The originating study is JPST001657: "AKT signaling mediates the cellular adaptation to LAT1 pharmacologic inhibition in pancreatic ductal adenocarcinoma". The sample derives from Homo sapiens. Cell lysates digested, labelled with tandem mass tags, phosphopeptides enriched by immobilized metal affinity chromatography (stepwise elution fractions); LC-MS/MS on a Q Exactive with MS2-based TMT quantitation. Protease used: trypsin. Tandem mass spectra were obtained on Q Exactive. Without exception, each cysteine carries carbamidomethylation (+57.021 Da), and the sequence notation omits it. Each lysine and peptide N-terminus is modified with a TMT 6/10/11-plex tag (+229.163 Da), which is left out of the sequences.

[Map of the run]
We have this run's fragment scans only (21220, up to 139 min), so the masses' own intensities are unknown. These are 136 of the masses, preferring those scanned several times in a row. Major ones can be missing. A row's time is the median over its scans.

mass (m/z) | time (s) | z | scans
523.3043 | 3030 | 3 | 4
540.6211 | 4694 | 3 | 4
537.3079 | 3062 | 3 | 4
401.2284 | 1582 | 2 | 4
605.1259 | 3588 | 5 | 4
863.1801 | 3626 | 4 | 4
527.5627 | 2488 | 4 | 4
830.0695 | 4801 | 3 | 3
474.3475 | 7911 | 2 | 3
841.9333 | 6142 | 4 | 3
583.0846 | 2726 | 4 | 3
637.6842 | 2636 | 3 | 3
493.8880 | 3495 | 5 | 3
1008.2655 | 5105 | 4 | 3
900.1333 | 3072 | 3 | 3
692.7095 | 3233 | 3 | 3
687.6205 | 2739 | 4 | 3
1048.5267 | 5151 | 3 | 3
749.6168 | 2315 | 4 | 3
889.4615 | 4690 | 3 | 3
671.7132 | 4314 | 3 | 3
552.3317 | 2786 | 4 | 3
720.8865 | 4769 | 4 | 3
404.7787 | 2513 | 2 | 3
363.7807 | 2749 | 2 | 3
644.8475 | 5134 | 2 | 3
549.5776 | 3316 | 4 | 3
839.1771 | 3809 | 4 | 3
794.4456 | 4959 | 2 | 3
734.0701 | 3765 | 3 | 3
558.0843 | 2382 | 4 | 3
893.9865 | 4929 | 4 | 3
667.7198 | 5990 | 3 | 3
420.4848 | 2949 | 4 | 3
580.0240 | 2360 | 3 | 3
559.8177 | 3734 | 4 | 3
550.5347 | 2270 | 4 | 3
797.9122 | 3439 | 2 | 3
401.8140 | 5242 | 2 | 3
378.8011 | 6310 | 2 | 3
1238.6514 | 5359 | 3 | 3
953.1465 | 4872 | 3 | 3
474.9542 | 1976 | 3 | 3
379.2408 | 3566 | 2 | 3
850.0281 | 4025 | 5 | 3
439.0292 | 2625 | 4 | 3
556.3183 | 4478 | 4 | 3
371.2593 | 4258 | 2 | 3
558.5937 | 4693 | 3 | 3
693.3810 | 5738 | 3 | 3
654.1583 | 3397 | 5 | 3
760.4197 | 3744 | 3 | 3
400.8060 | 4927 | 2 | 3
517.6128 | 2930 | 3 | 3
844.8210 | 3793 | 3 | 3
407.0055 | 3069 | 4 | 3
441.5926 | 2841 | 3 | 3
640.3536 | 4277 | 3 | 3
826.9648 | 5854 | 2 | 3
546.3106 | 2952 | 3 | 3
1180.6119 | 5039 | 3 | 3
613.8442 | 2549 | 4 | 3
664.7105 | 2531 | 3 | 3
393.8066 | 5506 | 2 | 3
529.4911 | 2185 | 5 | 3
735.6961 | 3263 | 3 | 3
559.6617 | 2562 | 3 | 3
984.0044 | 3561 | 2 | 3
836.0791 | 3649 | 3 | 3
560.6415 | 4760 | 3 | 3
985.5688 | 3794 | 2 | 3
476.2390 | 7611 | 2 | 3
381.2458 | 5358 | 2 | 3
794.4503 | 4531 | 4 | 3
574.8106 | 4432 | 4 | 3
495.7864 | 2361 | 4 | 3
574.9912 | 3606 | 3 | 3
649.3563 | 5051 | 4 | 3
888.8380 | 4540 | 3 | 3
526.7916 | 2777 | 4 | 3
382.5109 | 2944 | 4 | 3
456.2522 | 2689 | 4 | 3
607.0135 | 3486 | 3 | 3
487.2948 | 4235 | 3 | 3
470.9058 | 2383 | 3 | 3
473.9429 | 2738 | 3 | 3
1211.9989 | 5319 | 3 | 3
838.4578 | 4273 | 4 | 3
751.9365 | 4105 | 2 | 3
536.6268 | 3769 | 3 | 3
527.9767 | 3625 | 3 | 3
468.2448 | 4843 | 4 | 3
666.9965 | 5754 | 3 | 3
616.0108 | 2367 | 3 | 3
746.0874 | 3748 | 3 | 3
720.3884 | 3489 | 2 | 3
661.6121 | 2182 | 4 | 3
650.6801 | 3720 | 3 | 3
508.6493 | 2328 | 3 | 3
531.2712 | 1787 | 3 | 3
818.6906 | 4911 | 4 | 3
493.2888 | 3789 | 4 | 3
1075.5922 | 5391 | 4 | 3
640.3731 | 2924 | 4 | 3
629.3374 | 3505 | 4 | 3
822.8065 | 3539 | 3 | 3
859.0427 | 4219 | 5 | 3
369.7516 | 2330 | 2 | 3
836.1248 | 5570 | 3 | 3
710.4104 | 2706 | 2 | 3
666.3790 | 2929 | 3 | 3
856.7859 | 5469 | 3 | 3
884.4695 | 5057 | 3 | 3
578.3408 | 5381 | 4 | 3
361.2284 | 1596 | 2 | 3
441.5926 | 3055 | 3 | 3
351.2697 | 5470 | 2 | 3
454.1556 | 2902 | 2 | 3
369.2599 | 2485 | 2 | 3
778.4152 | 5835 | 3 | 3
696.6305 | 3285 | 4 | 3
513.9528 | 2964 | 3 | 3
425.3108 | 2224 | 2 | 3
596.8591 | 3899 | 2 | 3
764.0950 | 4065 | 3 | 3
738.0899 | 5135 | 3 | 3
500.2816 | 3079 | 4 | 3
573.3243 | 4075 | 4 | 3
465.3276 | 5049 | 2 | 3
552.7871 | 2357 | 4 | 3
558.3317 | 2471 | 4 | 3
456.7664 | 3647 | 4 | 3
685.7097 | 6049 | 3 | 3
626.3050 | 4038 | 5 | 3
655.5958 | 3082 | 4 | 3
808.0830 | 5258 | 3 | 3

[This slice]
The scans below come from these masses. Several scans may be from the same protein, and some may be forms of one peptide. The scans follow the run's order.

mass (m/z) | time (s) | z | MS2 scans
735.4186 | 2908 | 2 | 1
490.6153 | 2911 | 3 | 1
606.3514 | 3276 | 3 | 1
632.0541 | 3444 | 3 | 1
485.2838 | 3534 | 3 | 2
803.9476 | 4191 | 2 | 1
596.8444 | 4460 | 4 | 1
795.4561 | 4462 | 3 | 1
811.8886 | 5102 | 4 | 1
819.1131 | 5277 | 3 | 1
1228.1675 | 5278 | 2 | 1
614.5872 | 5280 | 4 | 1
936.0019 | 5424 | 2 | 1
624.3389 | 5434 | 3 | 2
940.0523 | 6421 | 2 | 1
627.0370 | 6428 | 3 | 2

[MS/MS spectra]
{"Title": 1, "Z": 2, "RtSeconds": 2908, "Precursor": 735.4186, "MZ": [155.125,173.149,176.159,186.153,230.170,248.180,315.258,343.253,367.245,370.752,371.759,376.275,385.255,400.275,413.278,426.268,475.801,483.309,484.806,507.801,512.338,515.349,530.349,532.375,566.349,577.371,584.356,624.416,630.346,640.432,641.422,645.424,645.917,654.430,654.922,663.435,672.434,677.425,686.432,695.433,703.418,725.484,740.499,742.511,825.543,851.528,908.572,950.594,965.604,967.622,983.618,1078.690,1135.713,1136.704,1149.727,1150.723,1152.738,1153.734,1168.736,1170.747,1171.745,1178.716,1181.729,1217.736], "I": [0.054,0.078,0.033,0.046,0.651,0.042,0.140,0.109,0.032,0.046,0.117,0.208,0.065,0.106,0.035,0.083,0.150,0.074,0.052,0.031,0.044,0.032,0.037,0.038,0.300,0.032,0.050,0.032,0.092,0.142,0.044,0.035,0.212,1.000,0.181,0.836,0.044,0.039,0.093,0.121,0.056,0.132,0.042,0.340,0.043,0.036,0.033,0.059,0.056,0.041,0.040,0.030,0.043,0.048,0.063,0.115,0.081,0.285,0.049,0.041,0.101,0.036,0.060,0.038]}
Interpreted peaks: {"tag ion": 230.170, "a1": 315.258, "b1": 343.253, "int PIR": 367.245, "y4(2+)": 371.759, "y1": 376.275, "b2": 400.275, "y5-H3PO4(2+)": 413.278, "b3-CH4SO": 483.309, "y2-NH3": 515.349, "y2": 532.375, "b4-H3PO4": 630.346, "p-H3PO4(2+)": 686.432, "p-CH4SO(2+)": 703.418, "y4-NH3": 725.484, "y4": 742.511, "y5-H3PO4": 825.543}
Peptide call: LGM[Oxidation]T[Phospho]PIRK, probability 99%
From: Structural maintenance of chromosomes flexible hinge domain-containing protein 1 (SMCHD1, A6NHR9)

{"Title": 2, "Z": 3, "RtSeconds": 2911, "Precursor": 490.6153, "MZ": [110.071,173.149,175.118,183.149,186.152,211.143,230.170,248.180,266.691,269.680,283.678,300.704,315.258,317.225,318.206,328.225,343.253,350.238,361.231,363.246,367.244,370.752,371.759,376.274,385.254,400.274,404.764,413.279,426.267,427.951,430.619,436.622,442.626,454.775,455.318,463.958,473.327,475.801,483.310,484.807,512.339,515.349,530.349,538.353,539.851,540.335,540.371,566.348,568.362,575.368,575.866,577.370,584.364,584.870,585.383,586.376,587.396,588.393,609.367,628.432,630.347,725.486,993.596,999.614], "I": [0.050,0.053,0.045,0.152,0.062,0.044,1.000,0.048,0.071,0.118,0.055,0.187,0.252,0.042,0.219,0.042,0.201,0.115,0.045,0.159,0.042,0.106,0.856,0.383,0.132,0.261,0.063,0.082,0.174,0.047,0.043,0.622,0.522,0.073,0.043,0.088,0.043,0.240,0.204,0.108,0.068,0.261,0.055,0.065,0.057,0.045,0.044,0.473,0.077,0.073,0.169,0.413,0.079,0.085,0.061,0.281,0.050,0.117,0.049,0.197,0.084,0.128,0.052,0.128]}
The same neutral mass as scan 1, at another charge and at about the same time. Recurring here: scan 1's b1, b2, y1 and y4(2+).
Interpreted peaks: {"tag ion": 230.170, "y2(2+)": 266.691, "a1": 315.258, "b1": 343.253, "y4-NH3(2+)": 363.246, "int PIR": 367.244, "y4(2+)": 371.759, "y1": 376.274, "b2": 400.274, "y5-H3PO4(2+)": 413.279, "b3-CH4SO": 483.310, "y2-NH3": 515.349, "y3-NH3": 628.432, "b4-H3PO4": 630.347, "y4-NH3": 725.486}
Peptide call: LGM[Oxidation]T[Phospho]PIRK, probability 99%
From: Structural maintenance of chromosomes flexible hinge domain-containing protein 1 (SMCHD1, A6NHR9)

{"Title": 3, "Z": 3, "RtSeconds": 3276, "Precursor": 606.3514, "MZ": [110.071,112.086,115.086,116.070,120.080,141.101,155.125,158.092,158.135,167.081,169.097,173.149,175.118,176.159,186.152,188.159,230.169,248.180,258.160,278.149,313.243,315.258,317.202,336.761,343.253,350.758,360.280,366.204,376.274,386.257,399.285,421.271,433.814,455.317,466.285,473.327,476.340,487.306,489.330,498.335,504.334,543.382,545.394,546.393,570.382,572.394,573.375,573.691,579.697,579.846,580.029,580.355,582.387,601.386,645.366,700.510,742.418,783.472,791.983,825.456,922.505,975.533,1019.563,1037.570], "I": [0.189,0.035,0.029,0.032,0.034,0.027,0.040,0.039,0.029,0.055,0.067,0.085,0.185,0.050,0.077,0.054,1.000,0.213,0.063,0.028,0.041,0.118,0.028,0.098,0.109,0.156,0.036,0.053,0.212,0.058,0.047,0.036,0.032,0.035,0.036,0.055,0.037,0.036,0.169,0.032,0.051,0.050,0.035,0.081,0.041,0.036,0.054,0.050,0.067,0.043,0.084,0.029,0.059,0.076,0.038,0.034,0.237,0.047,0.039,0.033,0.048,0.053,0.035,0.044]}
Interpreted peaks: {"R-NH3 immonium": 112.086, "y1-NH3": 158.092, "y1": 175.118, "tag ion": 230.169, "a1": 315.258, "b1": 343.253, "b2(2+)": 350.758, "b3(2+)": 399.285, "b5-H3PO4(2+)": 489.330, "b7-H3PO4(2+)": 573.375, "p-H3PO4(3+)": 573.691, "y6": 645.366, "b2": 700.510, "y7": 742.418, "y8-H3PO4": 825.456, "y9-H3PO4": 922.505, "y10-H3PO4": 1019.563}
Peptide call: IKPPT[Phospho]PAVSNVR, probability 99%
From: Structural maintenance of chromosomes flexible hinge domain-containing protein 1 (SMCHD1, A6NHR9)

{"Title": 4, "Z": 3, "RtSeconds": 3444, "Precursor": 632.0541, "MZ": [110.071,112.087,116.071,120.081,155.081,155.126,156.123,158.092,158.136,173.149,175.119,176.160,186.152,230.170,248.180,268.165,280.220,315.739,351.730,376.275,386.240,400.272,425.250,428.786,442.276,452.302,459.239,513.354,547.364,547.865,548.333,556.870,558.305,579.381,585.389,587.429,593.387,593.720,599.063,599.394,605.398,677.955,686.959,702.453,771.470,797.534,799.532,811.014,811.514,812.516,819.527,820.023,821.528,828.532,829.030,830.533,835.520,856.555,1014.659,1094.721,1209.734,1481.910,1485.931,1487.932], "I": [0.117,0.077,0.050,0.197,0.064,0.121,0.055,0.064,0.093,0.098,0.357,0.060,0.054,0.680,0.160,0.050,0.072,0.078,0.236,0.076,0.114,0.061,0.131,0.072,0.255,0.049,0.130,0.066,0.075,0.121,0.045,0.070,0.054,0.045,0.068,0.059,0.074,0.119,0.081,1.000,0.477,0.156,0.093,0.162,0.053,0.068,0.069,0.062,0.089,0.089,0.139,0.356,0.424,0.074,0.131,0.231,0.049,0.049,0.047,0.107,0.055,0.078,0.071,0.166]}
Interpreted peaks: {"R-NH3 immonium": 112.087, "y1-NH3": 158.092, "y1": 175.119, "tag ion": 230.170, "int PGL": 268.165, "b2(2+)": 351.730, "b3-H3PO4(2+)": 386.240, "y5(2+)": 400.272, "y4-NH3": 425.250, "y4": 442.276, "y7(2+)": 513.354, "y8-H3PO4(2+)": 547.865, "b1": 587.429, "p-H3PO4(3+)": 599.394, "b6-H3PO4(2+)": 677.955, "b2": 702.453, "b3-H3PO4": 771.470, "y5": 799.532, "y8-H3PO4": 1094.721}
Peptide call: KDS[Phospho]LLKPGLR, probability 99%
From: Leucine-rich repeat and calponin homology domain-containing protein 4 (LRCH4, O75427)

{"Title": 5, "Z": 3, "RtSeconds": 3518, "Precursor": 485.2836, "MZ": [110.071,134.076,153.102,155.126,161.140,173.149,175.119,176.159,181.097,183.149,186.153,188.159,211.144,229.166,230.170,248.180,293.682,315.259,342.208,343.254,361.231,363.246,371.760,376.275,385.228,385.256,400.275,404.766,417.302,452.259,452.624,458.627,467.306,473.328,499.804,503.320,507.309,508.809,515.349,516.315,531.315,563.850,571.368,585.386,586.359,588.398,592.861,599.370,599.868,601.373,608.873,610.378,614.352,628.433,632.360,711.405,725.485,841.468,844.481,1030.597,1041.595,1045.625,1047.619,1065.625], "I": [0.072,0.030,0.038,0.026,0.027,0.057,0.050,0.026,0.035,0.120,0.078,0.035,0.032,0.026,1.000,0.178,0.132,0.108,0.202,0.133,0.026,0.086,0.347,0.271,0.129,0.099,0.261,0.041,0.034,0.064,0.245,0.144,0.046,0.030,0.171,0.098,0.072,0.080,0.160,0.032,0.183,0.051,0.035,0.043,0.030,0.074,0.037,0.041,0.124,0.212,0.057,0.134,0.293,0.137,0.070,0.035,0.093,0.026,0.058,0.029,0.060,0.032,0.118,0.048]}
Relative to scan 1, this peptide measures about 15.99 Da lighter. Shared peaks include that scan's b1, b2, y1 and y4(2+).
Interpreted peaks: {"tag ion": 230.170, "a1": 315.259, "b1": 343.254, "y4-NH3(2+)": 363.246, "y4(2+)": 371.760, "y1": 376.275, "b2": 400.275, "p-H3PO4(3+)": 452.624, "a3": 503.320, "y7-H3PO4(2+)": 507.309, "y2-NH3": 515.349, "b3": 531.315, "b4-H3PO4": 614.352, "y3-NH3": 628.433, "b5-H3PO4": 711.405, "y4-NH3": 725.485}
Peptide call: LGMT[Phospho]PIRK, probability 99%
From: Structural maintenance of chromosomes flexible hinge domain-containing protein 1 (SMCHD1, A6NHR9)

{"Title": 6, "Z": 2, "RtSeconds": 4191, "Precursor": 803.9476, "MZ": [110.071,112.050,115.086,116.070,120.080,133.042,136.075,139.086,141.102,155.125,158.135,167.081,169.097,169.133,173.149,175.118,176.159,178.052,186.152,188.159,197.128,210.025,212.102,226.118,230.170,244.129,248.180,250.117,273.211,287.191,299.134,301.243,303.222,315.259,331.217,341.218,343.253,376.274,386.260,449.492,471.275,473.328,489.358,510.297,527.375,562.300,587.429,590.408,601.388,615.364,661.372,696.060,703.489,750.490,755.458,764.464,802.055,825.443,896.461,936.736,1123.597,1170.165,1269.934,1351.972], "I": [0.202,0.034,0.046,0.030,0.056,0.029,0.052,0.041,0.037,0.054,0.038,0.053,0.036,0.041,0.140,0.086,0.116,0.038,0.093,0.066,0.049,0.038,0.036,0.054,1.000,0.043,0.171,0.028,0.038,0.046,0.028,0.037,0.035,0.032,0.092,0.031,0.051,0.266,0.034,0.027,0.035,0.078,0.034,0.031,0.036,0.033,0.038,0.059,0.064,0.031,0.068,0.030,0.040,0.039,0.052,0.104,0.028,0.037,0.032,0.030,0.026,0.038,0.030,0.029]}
Interpreted peaks: {"Y immonium": 136.075, "tag ion": 230.170, "a1": 303.222, "b1": 331.217, "y1": 376.274, "y2": 489.358, "b4": 562.300, "y3": 590.408, "b5": 661.372, "y4": 703.489}
Peptide call: TSGSVY[Phospho]ITLK, probability 99%
From: Signal recognition particle 14 kDa protein (SRP14, P37108)

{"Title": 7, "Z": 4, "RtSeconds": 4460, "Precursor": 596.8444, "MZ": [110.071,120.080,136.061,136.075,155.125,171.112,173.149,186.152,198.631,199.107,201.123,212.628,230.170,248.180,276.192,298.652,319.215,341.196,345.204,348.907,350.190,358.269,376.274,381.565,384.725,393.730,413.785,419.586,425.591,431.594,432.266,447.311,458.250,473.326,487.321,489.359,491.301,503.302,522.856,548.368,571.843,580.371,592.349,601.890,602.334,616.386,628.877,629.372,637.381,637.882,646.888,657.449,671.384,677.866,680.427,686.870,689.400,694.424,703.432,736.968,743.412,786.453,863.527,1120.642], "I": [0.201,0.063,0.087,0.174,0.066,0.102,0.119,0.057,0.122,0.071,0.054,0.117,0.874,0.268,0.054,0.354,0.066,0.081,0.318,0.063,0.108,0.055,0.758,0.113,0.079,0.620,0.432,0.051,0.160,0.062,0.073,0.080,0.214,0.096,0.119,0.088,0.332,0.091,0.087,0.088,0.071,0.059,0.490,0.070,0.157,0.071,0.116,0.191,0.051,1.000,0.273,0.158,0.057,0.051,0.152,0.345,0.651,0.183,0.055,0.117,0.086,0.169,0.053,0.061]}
Interpreted peaks: {"F immonium": 120.080, "int PT-CO": 171.112, "int PT": 199.107, "tag ion": 230.170, "y4(2+)": 345.204, "y1": 376.274, "y5-H2O(2+)": 384.725, "y5(2+)": 393.730, "b3-H3PO4(2+)": 413.785, "b7(3+)": 458.250, "b4-H3PO4(2+)": 487.321, "y2": 491.301, "b6-H3PO4(2+)": 580.371, "y3": 592.349, "b7-H3PO4(2+)": 637.882, "y4-H2O": 671.384, "b7-H2O(2+)": 677.866, "b7(2+)": 686.870, "y4": 689.400, "b8-H3PO4(2+)": 694.424, "b8(2+)": 743.412, "y5": 786.453}
Peptide call: RKT[Phospho]FVSDLLPPTDK, probability 98%
From: HEAT repeat-containing protein 3 (HEATR3, Q7Z4Q2)

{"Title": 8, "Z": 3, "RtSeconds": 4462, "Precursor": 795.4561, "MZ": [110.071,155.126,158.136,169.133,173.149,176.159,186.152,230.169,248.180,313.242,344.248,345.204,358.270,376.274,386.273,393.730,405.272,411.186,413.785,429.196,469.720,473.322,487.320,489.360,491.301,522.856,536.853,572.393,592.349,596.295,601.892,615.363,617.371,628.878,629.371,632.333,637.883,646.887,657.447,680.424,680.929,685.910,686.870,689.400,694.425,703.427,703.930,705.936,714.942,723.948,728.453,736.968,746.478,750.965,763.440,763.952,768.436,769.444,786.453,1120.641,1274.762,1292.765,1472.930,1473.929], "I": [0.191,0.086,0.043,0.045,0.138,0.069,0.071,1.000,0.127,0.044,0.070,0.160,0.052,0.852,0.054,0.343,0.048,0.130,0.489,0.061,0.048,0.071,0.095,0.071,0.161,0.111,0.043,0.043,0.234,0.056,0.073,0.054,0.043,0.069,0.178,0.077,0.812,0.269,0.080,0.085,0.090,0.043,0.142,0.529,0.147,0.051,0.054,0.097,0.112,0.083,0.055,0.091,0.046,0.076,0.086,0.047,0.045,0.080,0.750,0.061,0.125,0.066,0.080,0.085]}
The same neutral mass as scan 7, in a different charge state and at about the same time. The peaks in common include that scan's b7(2+), y1, y2, y3, y4, y4(2+), y5 and y5(2+).
Interpreted peaks: {"tag ion": 230.169, "y4(2+)": 345.204, "y1": 376.274, "b1": 386.273, "y5(2+)": 393.730, "int PPTD": 411.186, "b3-H3PO4(2+)": 413.785, "b4-H3PO4(2+)": 487.320, "y2": 491.301, "b5-H3PO4(2+)": 536.853, "y3": 592.349, "b7-H3PO4(2+)": 637.883, "b7(2+)": 686.870, "y4": 689.400, "b8-H3PO4(2+)": 694.425, "b9-H3PO4(2+)": 750.965, "y5-H2O": 768.436, "y5": 786.453, "b7-H3PO4": 1274.762}
Peptide call: RKT[Phospho]FVSDLLPPTDK, probability 99%
From: HEAT repeat-containing protein 3 (HEATR3, Q7Z4Q2)

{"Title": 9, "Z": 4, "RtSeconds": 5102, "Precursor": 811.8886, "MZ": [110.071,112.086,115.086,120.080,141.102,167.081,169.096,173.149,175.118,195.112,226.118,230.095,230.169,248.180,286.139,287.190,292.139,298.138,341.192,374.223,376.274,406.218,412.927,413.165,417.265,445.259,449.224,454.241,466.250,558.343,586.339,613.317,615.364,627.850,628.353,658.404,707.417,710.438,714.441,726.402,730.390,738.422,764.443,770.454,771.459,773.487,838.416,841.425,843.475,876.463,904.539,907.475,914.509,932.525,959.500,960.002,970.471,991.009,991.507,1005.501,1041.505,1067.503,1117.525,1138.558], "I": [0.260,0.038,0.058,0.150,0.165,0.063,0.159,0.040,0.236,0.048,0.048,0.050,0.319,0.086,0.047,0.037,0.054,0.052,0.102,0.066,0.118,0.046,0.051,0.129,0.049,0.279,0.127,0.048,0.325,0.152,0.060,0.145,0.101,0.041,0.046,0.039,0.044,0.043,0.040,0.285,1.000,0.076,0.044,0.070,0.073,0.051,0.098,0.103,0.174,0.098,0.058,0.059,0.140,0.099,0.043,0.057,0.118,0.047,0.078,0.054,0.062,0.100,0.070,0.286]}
Interpreted peaks: {"H immonium": 110.071, "R-NH3 immonium": 112.086, "F immonium": 120.080, "int AP-CO": 141.102, "int AP": 169.096, "y1": 175.118, "int PP": 195.112, "tag ion": 230.169, "int LGD": 286.139, "b1": 287.190, "int PGH": 292.139, "int PAE": 298.138, "int PSR": 341.192, "b2": 374.223, "int PAED": 413.165, "a3": 417.265, "b3": 445.259, "y4-NH3": 449.224, "y4": 466.250, "b4": 558.343, "y5": 613.317, "b5": 615.364, "b11(2+)": 627.850, "b11(2+) isotope": 628.353, "y6": 726.402, "b6": 730.390, "y7": 841.425, "b7": 843.475, "b16-H3PO4(2+)": 876.463, "b8": 914.509, "y8": 970.471, "y9": 1041.505, "y10": 1138.558}
Peptide call: GSALGDLAPSRPPSFS[Phospho]PCPAEDLFPGHR, probability 75% or GSALGDLAPSRPPS[Phospho]FSPCPAEDLFPGHR, probability 20%
Localization is not certain.
From: Leucine-rich repeat and calponin homology domain-containing protein 4 (LRCH4, O75427)

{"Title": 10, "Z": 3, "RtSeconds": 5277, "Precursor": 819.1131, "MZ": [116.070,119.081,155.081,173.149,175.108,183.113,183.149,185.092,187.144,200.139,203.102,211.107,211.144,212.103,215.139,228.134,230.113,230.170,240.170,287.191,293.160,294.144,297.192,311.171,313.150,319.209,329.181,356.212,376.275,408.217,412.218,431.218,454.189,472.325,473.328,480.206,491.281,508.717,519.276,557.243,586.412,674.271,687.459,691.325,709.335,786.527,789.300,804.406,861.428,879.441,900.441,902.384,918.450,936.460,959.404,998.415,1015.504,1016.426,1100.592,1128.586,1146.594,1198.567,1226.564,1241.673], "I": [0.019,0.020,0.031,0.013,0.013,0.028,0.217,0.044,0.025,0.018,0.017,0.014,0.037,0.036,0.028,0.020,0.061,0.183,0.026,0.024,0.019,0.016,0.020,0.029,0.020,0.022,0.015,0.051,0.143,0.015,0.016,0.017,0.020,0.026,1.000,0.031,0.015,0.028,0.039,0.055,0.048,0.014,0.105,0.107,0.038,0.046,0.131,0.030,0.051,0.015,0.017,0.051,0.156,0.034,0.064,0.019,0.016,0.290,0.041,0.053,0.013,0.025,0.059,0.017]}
Interpreted peaks: {"int GP": 155.081, "int TT-CO": 175.108, "int PI-CO": 183.149, "int TT-H2O": 185.092, "int IT-CO": 187.144, "int QV-CO": 200.139, "int TT": 203.102, "int PI": 211.144, "int GGP": 212.103, "int IT": 215.139, "int QV": 228.134, "int TQ": 230.113, "tag ion": 230.170, "b1": 287.191, "int TQV-H2O": 311.171, "int TQV": 329.181, "b2-H3PO4": 356.212, "y1": 376.275, "b2": 454.189, "y2": 473.328, "b3-H3PO4": 519.276, "y3": 586.412, "b4": 674.271, "y4": 687.459, "b5-H3PO4": 691.325, "y5": 786.527, "b5": 789.300, "b6-H3PO4": 804.406, "b7-H3PO4": 861.428, "b6": 902.384, "b8-H3PO4": 918.450, "b7": 959.404, "b8-H2O": 998.415, "b9-H3PO4": 1015.504, "b8": 1016.426, "b10-H3PO4": 1128.586, "a10": 1198.567, "b10": 1226.564, "b11-H3PO4": 1241.673}
Peptide call: GS[Phospho]YGDLGGPIITTQVTIPK, probability 99%
From: Heterogeneous nuclear ribonucleoprotein K (HNRNPK, P61978)

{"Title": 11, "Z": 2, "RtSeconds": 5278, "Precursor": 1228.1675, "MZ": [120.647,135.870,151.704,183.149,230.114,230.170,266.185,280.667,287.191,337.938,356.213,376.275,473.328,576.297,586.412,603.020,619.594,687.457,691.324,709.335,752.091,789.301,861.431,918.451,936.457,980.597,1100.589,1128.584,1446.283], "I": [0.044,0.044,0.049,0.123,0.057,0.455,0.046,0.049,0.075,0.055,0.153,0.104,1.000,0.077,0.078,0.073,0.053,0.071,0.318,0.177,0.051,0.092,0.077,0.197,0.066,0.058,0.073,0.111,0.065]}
Same neutral mass as scan 10, at another charge and at about the same time. Recurring here: scan 10's b1, b5, y1, y2, y3 and y4.
Interpreted peaks: {"int TQ": 230.114, "tag ion": 230.170, "b1": 287.191, "b2-H3PO4": 356.213, "y1": 376.275, "y2": 473.328, "b4-H3PO4": 576.297, "y3": 586.412, "y4": 687.457, "b5-H3PO4": 691.324, "b5": 789.301, "b7-H3PO4": 861.431, "b8-H3PO4": 918.451, "b10-H3PO4": 1128.584}
Peptide call: GS[Phospho]YGDLGGPIITTQVTIPK, probability 99%
From: Heterogeneous nuclear ribonucleoprotein K (HNRNPK, P61978)

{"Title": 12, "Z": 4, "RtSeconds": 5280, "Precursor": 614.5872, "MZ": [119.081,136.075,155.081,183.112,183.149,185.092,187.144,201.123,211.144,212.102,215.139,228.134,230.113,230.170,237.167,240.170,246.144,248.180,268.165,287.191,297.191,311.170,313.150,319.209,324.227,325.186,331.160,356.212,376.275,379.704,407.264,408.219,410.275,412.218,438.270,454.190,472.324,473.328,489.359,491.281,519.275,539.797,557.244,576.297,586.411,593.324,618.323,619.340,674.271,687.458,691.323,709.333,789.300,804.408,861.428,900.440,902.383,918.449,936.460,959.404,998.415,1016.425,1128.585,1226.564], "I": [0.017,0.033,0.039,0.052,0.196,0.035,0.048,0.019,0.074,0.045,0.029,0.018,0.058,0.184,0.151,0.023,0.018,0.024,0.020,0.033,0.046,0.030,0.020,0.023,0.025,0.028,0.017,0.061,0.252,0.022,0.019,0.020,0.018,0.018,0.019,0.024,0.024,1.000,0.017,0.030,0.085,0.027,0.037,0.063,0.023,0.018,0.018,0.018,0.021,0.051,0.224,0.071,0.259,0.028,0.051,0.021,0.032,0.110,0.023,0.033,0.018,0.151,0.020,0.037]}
The same neutral mass as scan 11, in a different charge state and at about the same time. Shared peaks include scan 11's b1, b5, y1, y2, y3 and y4.
Interpreted peaks: {"Y immonium": 136.075, "int GP": 155.081, "int VT-H2O": 183.112, "int PI-CO": 183.149, "int IT-CO": 187.144, "int VT": 201.123, "int PI": 211.144, "int GGP": 212.102, "int IT": 215.139, "int QV": 228.134, "int TQ": 230.113, "tag ion": 230.170, "y2(2+)": 237.167, "int GPI": 268.165, "b1": 287.191, "int TTQ-H2O": 313.150, "int PII": 324.227, "int LGGP": 325.186, "int TTQ": 331.160, "b2-H3PO4": 356.212, "y1": 376.275, "b2": 454.190, "y2": 473.328, "b3-H3PO4": 519.275, "b4-H3PO4": 576.297, "y3": 586.411, "b4": 674.271, "y4": 687.458, "b5-H3PO4": 691.323, "b5": 789.300, "b6-H3PO4": 804.408, "b7-H3PO4": 861.428, "b6": 902.383, "b8-H3PO4": 918.449, "b7": 959.404, "b8-H2O": 998.415, "b8": 1016.425, "b10-H3PO4": 1128.585, "b10": 1226.564}
Peptide call: GS[Phospho]YGDLGGPIITTQVTIPK, probability 99%
From: Heterogeneous nuclear ribonucleoprotein K (HNRNPK, P61978)

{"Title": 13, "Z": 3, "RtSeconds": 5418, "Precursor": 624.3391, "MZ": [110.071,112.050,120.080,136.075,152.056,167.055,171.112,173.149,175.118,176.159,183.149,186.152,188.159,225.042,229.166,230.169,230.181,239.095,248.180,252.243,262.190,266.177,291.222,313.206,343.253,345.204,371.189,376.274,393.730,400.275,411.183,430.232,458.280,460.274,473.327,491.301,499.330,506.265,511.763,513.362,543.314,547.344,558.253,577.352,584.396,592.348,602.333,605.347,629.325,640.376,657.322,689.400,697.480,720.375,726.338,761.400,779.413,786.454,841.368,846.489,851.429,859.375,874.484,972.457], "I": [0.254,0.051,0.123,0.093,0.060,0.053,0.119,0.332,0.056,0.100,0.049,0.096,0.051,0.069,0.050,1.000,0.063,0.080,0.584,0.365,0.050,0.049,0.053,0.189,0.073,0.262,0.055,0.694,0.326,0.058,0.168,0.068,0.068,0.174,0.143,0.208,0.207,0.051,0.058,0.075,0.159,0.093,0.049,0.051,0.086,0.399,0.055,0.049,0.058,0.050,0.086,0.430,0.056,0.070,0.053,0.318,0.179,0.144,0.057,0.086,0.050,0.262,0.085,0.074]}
Relative to scan 8, this peptide measures about 513.35 Da lighter. Recurring here: that scan's y1, y2, y3, y4, y4(2+), y5 and y5(2+).
Interpreted peaks: {"F immonium": 120.080, "tag ion": 230.169, "y4(2+)": 345.204, "y1": 376.274, "y5(2+)": 393.730, "b1": 411.183, "b2-H3PO4": 460.274, "y2": 491.301, "b2": 558.253, "y3": 592.348, "a3": 629.325, "b3": 657.322, "y4": 689.400, "b4-H2O": 726.338, "b5-H3PO4": 761.400, "y5": 786.454, "b5-H2O": 841.368, "b5": 859.375, "b6-H3PO4": 874.484, "b6": 972.457}
Peptide call: T[Phospho]FVSDLLPPTDK, probability 99%
From: HEAT repeat-containing protein 3 (HEATR3, Q7Z4Q2)

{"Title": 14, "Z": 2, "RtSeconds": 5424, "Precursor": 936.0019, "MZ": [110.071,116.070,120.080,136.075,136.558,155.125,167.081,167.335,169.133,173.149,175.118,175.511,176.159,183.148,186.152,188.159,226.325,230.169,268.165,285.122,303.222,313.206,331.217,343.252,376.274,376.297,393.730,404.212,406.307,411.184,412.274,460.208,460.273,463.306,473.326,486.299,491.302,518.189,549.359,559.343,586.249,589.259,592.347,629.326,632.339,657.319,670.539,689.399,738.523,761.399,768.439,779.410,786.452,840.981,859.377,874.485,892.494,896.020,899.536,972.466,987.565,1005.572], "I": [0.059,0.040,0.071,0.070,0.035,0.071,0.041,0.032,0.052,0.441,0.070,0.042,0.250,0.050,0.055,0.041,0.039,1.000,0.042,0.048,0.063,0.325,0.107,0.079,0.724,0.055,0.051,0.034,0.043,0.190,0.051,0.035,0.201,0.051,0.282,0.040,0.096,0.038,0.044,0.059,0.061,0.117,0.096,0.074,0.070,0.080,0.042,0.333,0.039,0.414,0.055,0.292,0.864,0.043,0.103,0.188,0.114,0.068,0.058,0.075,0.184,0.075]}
Same neutral mass as scan 13, at another charge and at about the same time. Shared peaks include that scan's b3, b5, b6, y1, y2, y3, y4 and y5.
Interpreted peaks: {"F immonium": 120.080, "tag ion": 230.169, "y1": 376.274, "b1": 411.184, "b2-H3PO4": 460.273, "y2": 491.302, "b3-H3PO4": 559.343, "y3": 592.347, "a3": 629.326, "b3": 657.319, "y4": 689.399, "b5-H3PO4": 761.399, "y5-H2O": 768.439, "y5": 786.452, "b5": 859.377, "b6-H3PO4": 874.485, "y6": 899.536, "b6": 972.466, "b7-H3PO4": 987.565}
Peptide call: T[Phospho]FVSDLLPPTDK, probability 99%
From: HEAT repeat-containing protein 3 (HEATR3, Q7Z4Q2)

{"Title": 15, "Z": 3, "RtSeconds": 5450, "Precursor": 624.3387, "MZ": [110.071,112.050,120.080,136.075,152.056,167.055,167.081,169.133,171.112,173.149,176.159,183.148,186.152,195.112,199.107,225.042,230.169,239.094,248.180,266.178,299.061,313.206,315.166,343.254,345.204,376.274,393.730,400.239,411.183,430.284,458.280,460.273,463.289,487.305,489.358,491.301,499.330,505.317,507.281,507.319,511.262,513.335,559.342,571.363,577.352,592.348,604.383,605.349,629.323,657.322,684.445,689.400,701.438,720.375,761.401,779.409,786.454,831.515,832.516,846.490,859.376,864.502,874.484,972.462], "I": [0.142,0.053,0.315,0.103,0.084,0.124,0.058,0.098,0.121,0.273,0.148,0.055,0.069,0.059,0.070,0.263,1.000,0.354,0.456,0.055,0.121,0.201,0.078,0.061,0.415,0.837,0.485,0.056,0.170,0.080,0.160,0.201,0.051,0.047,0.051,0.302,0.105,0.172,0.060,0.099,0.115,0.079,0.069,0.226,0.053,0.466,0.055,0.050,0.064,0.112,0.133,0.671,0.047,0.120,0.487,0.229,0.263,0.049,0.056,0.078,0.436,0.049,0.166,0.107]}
Same precursor as scan 13. The peaks in common include scan 13's b6, y1, y2, y3, y4, y4(2+), y5 and y5(2+).
Interpreted peaks: {"F immonium": 120.080, "int PT-CO": 171.112, "int PP": 195.112, "int PT": 199.107, "tag ion": 230.169, "y4(2+)": 345.204, "y1": 376.274, "y5(2+)": 393.730, "b1": 411.183, "b2-H3PO4": 460.273, "y2": 491.301, "b3-H3PO4": 559.342, "y3": 592.348, "a3": 629.323, "b3": 657.322, "y4": 689.400, "b5-H3PO4": 761.401, "y5": 786.454, "b5": 859.376, "b6-H3PO4": 874.484, "b6": 972.462}
Peptide call: T[Phospho]FVSDLLPPTDK, probability 98%
From: HEAT repeat-containing protein 3 (HEATR3, Q7Z4Q2)

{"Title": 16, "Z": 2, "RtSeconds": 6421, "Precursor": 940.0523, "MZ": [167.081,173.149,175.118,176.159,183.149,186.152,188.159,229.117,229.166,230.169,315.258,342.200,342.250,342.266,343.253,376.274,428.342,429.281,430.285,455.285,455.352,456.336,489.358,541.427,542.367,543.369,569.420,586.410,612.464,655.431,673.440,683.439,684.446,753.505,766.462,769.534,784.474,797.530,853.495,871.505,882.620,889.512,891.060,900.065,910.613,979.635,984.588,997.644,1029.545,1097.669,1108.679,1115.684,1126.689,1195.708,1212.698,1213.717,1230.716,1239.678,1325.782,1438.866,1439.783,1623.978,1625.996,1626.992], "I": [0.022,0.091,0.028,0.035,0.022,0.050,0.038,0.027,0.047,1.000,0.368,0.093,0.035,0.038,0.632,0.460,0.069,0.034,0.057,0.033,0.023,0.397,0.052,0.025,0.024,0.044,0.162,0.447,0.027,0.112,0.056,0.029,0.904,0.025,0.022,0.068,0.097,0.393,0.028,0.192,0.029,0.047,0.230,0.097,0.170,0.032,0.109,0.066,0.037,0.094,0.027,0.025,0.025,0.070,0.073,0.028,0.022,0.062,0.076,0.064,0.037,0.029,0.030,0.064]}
Interpreted peaks: {"int LD": 229.117, "tag ion": 230.169, "a1": 315.258, "int ILD": 342.200, "b1": 343.253, "y1": 376.274, "a2": 428.342, "int ILDL": 455.285, "b2": 456.336, "y2": 489.358, "a3": 541.427, "b3": 569.420, "y3": 586.410, "y4-H3PO4": 655.431, "b4": 684.446, "a5": 769.534, "y5-H3PO4": 784.474, "b5": 797.530, "y6-H3PO4": 871.505, "a6": 882.620, "p-H3PO4(2+)": 891.060, "b6": 910.613, "b7-H2O": 979.635, "y7-H3PO4": 984.588, "b7": 997.644, "y8-H3PO4": 1097.669, "b8-H2O": 1108.679, "b8": 1126.689, "b9-H3PO4": 1195.708, "y9-H3PO4": 1212.698, "y10-H3PO4": 1325.782, "y11-H3PO4": 1438.866}
Peptide call: IILDLISES[Phospho]PIK, probability 98%
From: Heterogeneous nuclear ribonucleoprotein K (HNRNPK, P61978)

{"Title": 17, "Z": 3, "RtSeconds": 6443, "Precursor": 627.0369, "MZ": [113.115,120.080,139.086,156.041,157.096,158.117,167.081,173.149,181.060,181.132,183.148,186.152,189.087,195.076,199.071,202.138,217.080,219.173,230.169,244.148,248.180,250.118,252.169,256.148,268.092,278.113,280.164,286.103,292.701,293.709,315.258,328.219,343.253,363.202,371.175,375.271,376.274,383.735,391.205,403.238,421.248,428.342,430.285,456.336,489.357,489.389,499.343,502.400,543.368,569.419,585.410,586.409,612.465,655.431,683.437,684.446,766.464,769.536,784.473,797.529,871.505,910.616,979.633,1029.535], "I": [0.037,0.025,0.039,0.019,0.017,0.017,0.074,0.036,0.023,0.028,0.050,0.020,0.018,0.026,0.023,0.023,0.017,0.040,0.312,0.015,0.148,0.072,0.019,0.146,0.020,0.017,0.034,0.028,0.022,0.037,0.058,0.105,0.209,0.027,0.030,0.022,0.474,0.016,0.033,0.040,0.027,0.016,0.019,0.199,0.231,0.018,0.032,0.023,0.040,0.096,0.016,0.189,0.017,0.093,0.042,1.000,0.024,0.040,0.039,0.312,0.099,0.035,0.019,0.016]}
Same neutral mass as scan 16, in a different charge state and at about the same time. The peaks in common include scan 16's b2, b3, b4, b5, b6, y1, y2 and y3.
Interpreted peaks: {"int SE-CO": 189.087, "int SE-H2O": 199.071, "int SE": 217.080, "tag ion": 230.169, "y3(2+)": 293.709, "a1": 315.258, "y4-H3PO4(2+)": 328.219, "b1": 343.253, "y1": 376.274, "a2": 428.342, "b2": 456.336, "y2": 489.357, "b3": 569.419, "y3": 586.409, "y4-H3PO4": 655.431, "b4": 684.446, "a5": 769.536, "y5-H3PO4": 784.473, "b5": 797.529, "y6-H3PO4": 871.505, "b6": 910.616, "b7-H2O": 979.633}
Peptide call: IILDLISES[Phospho]PIK, probability 98%
From: Heterogeneous nuclear ribonucleoprotein K (HNRNPK, P61978)

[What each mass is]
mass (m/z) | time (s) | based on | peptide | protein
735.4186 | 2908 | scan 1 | LGM[Oxidation]T[Phospho]PIRK | SMCHD1
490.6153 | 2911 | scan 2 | LGM[Oxidation]T[Phospho]PIRK | SMCHD1
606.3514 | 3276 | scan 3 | IKPPT[Phospho]PAVSNVR | SMCHD1
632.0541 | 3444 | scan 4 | KDS[Phospho]LLKPGLR | LRCH4
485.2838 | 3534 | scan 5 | LGMT[Phospho]PIRK | SMCHD1
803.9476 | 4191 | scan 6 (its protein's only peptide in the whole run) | TSGSVY[Phospho]ITLK | SRP14 (rests on one peptide)
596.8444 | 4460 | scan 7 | RKT[Phospho]FVSDLLPPTDK | HEATR3
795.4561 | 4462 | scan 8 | RKT[Phospho]FVSDLLPPTDK | HEATR3
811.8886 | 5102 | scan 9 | GSALGDLAPSRPPSFS[Phospho]PCPAEDLFPGHR (site uncertain) | LRCH4
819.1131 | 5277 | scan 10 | GS[Phospho]YGDLGGPIITTQVTIPK | HNRNPK
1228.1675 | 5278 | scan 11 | GS[Phospho]YGDLGGPIITTQVTIPK | HNRNPK
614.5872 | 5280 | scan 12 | GS[Phospho]YGDLGGPIITTQVTIPK | HNRNPK
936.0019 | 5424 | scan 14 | T[Phospho]FVSDLLPPTDK | HEATR3
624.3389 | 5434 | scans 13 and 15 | T[Phospho]FVSDLLPPTDK | HEATR3
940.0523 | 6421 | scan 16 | IILDLISES[Phospho]PIK | HNRNPK
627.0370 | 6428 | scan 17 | IILDLISES[Phospho]PIK | HNRNPK

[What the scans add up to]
- Scans 1, 2, 3 and 5: 2 peptides of Structural maintenance of chromosomes flexible hinge domain-containing protein 1 (SMCHD1, A6NHR9). These scans cover residues 1495-1506 and 1959-1966 of its 2005 residues.
- Scans 4 and 9: 2 peptides of Leucine-rich repeat and calponin homology domain-containing protein 4 (LRCH4, O75427). These scans cover residues 266-293 and 430-439 of its 683 residues.
- Scans 7, 8, 13, 14 and 15: 2 peptides of HEAT repeat-containing protein 3 (HEATR3, Q7Z4Q2). These scans cover residues 338-351 of its 680 residues.
- Scans 10, 11, 12, 16 and 17: 2 peptides of Heterogeneous nuclear ribonucleoprotein K (HNRNPK, P61978). These scans cover residues 208-219 and 378-396 of its 463 residues.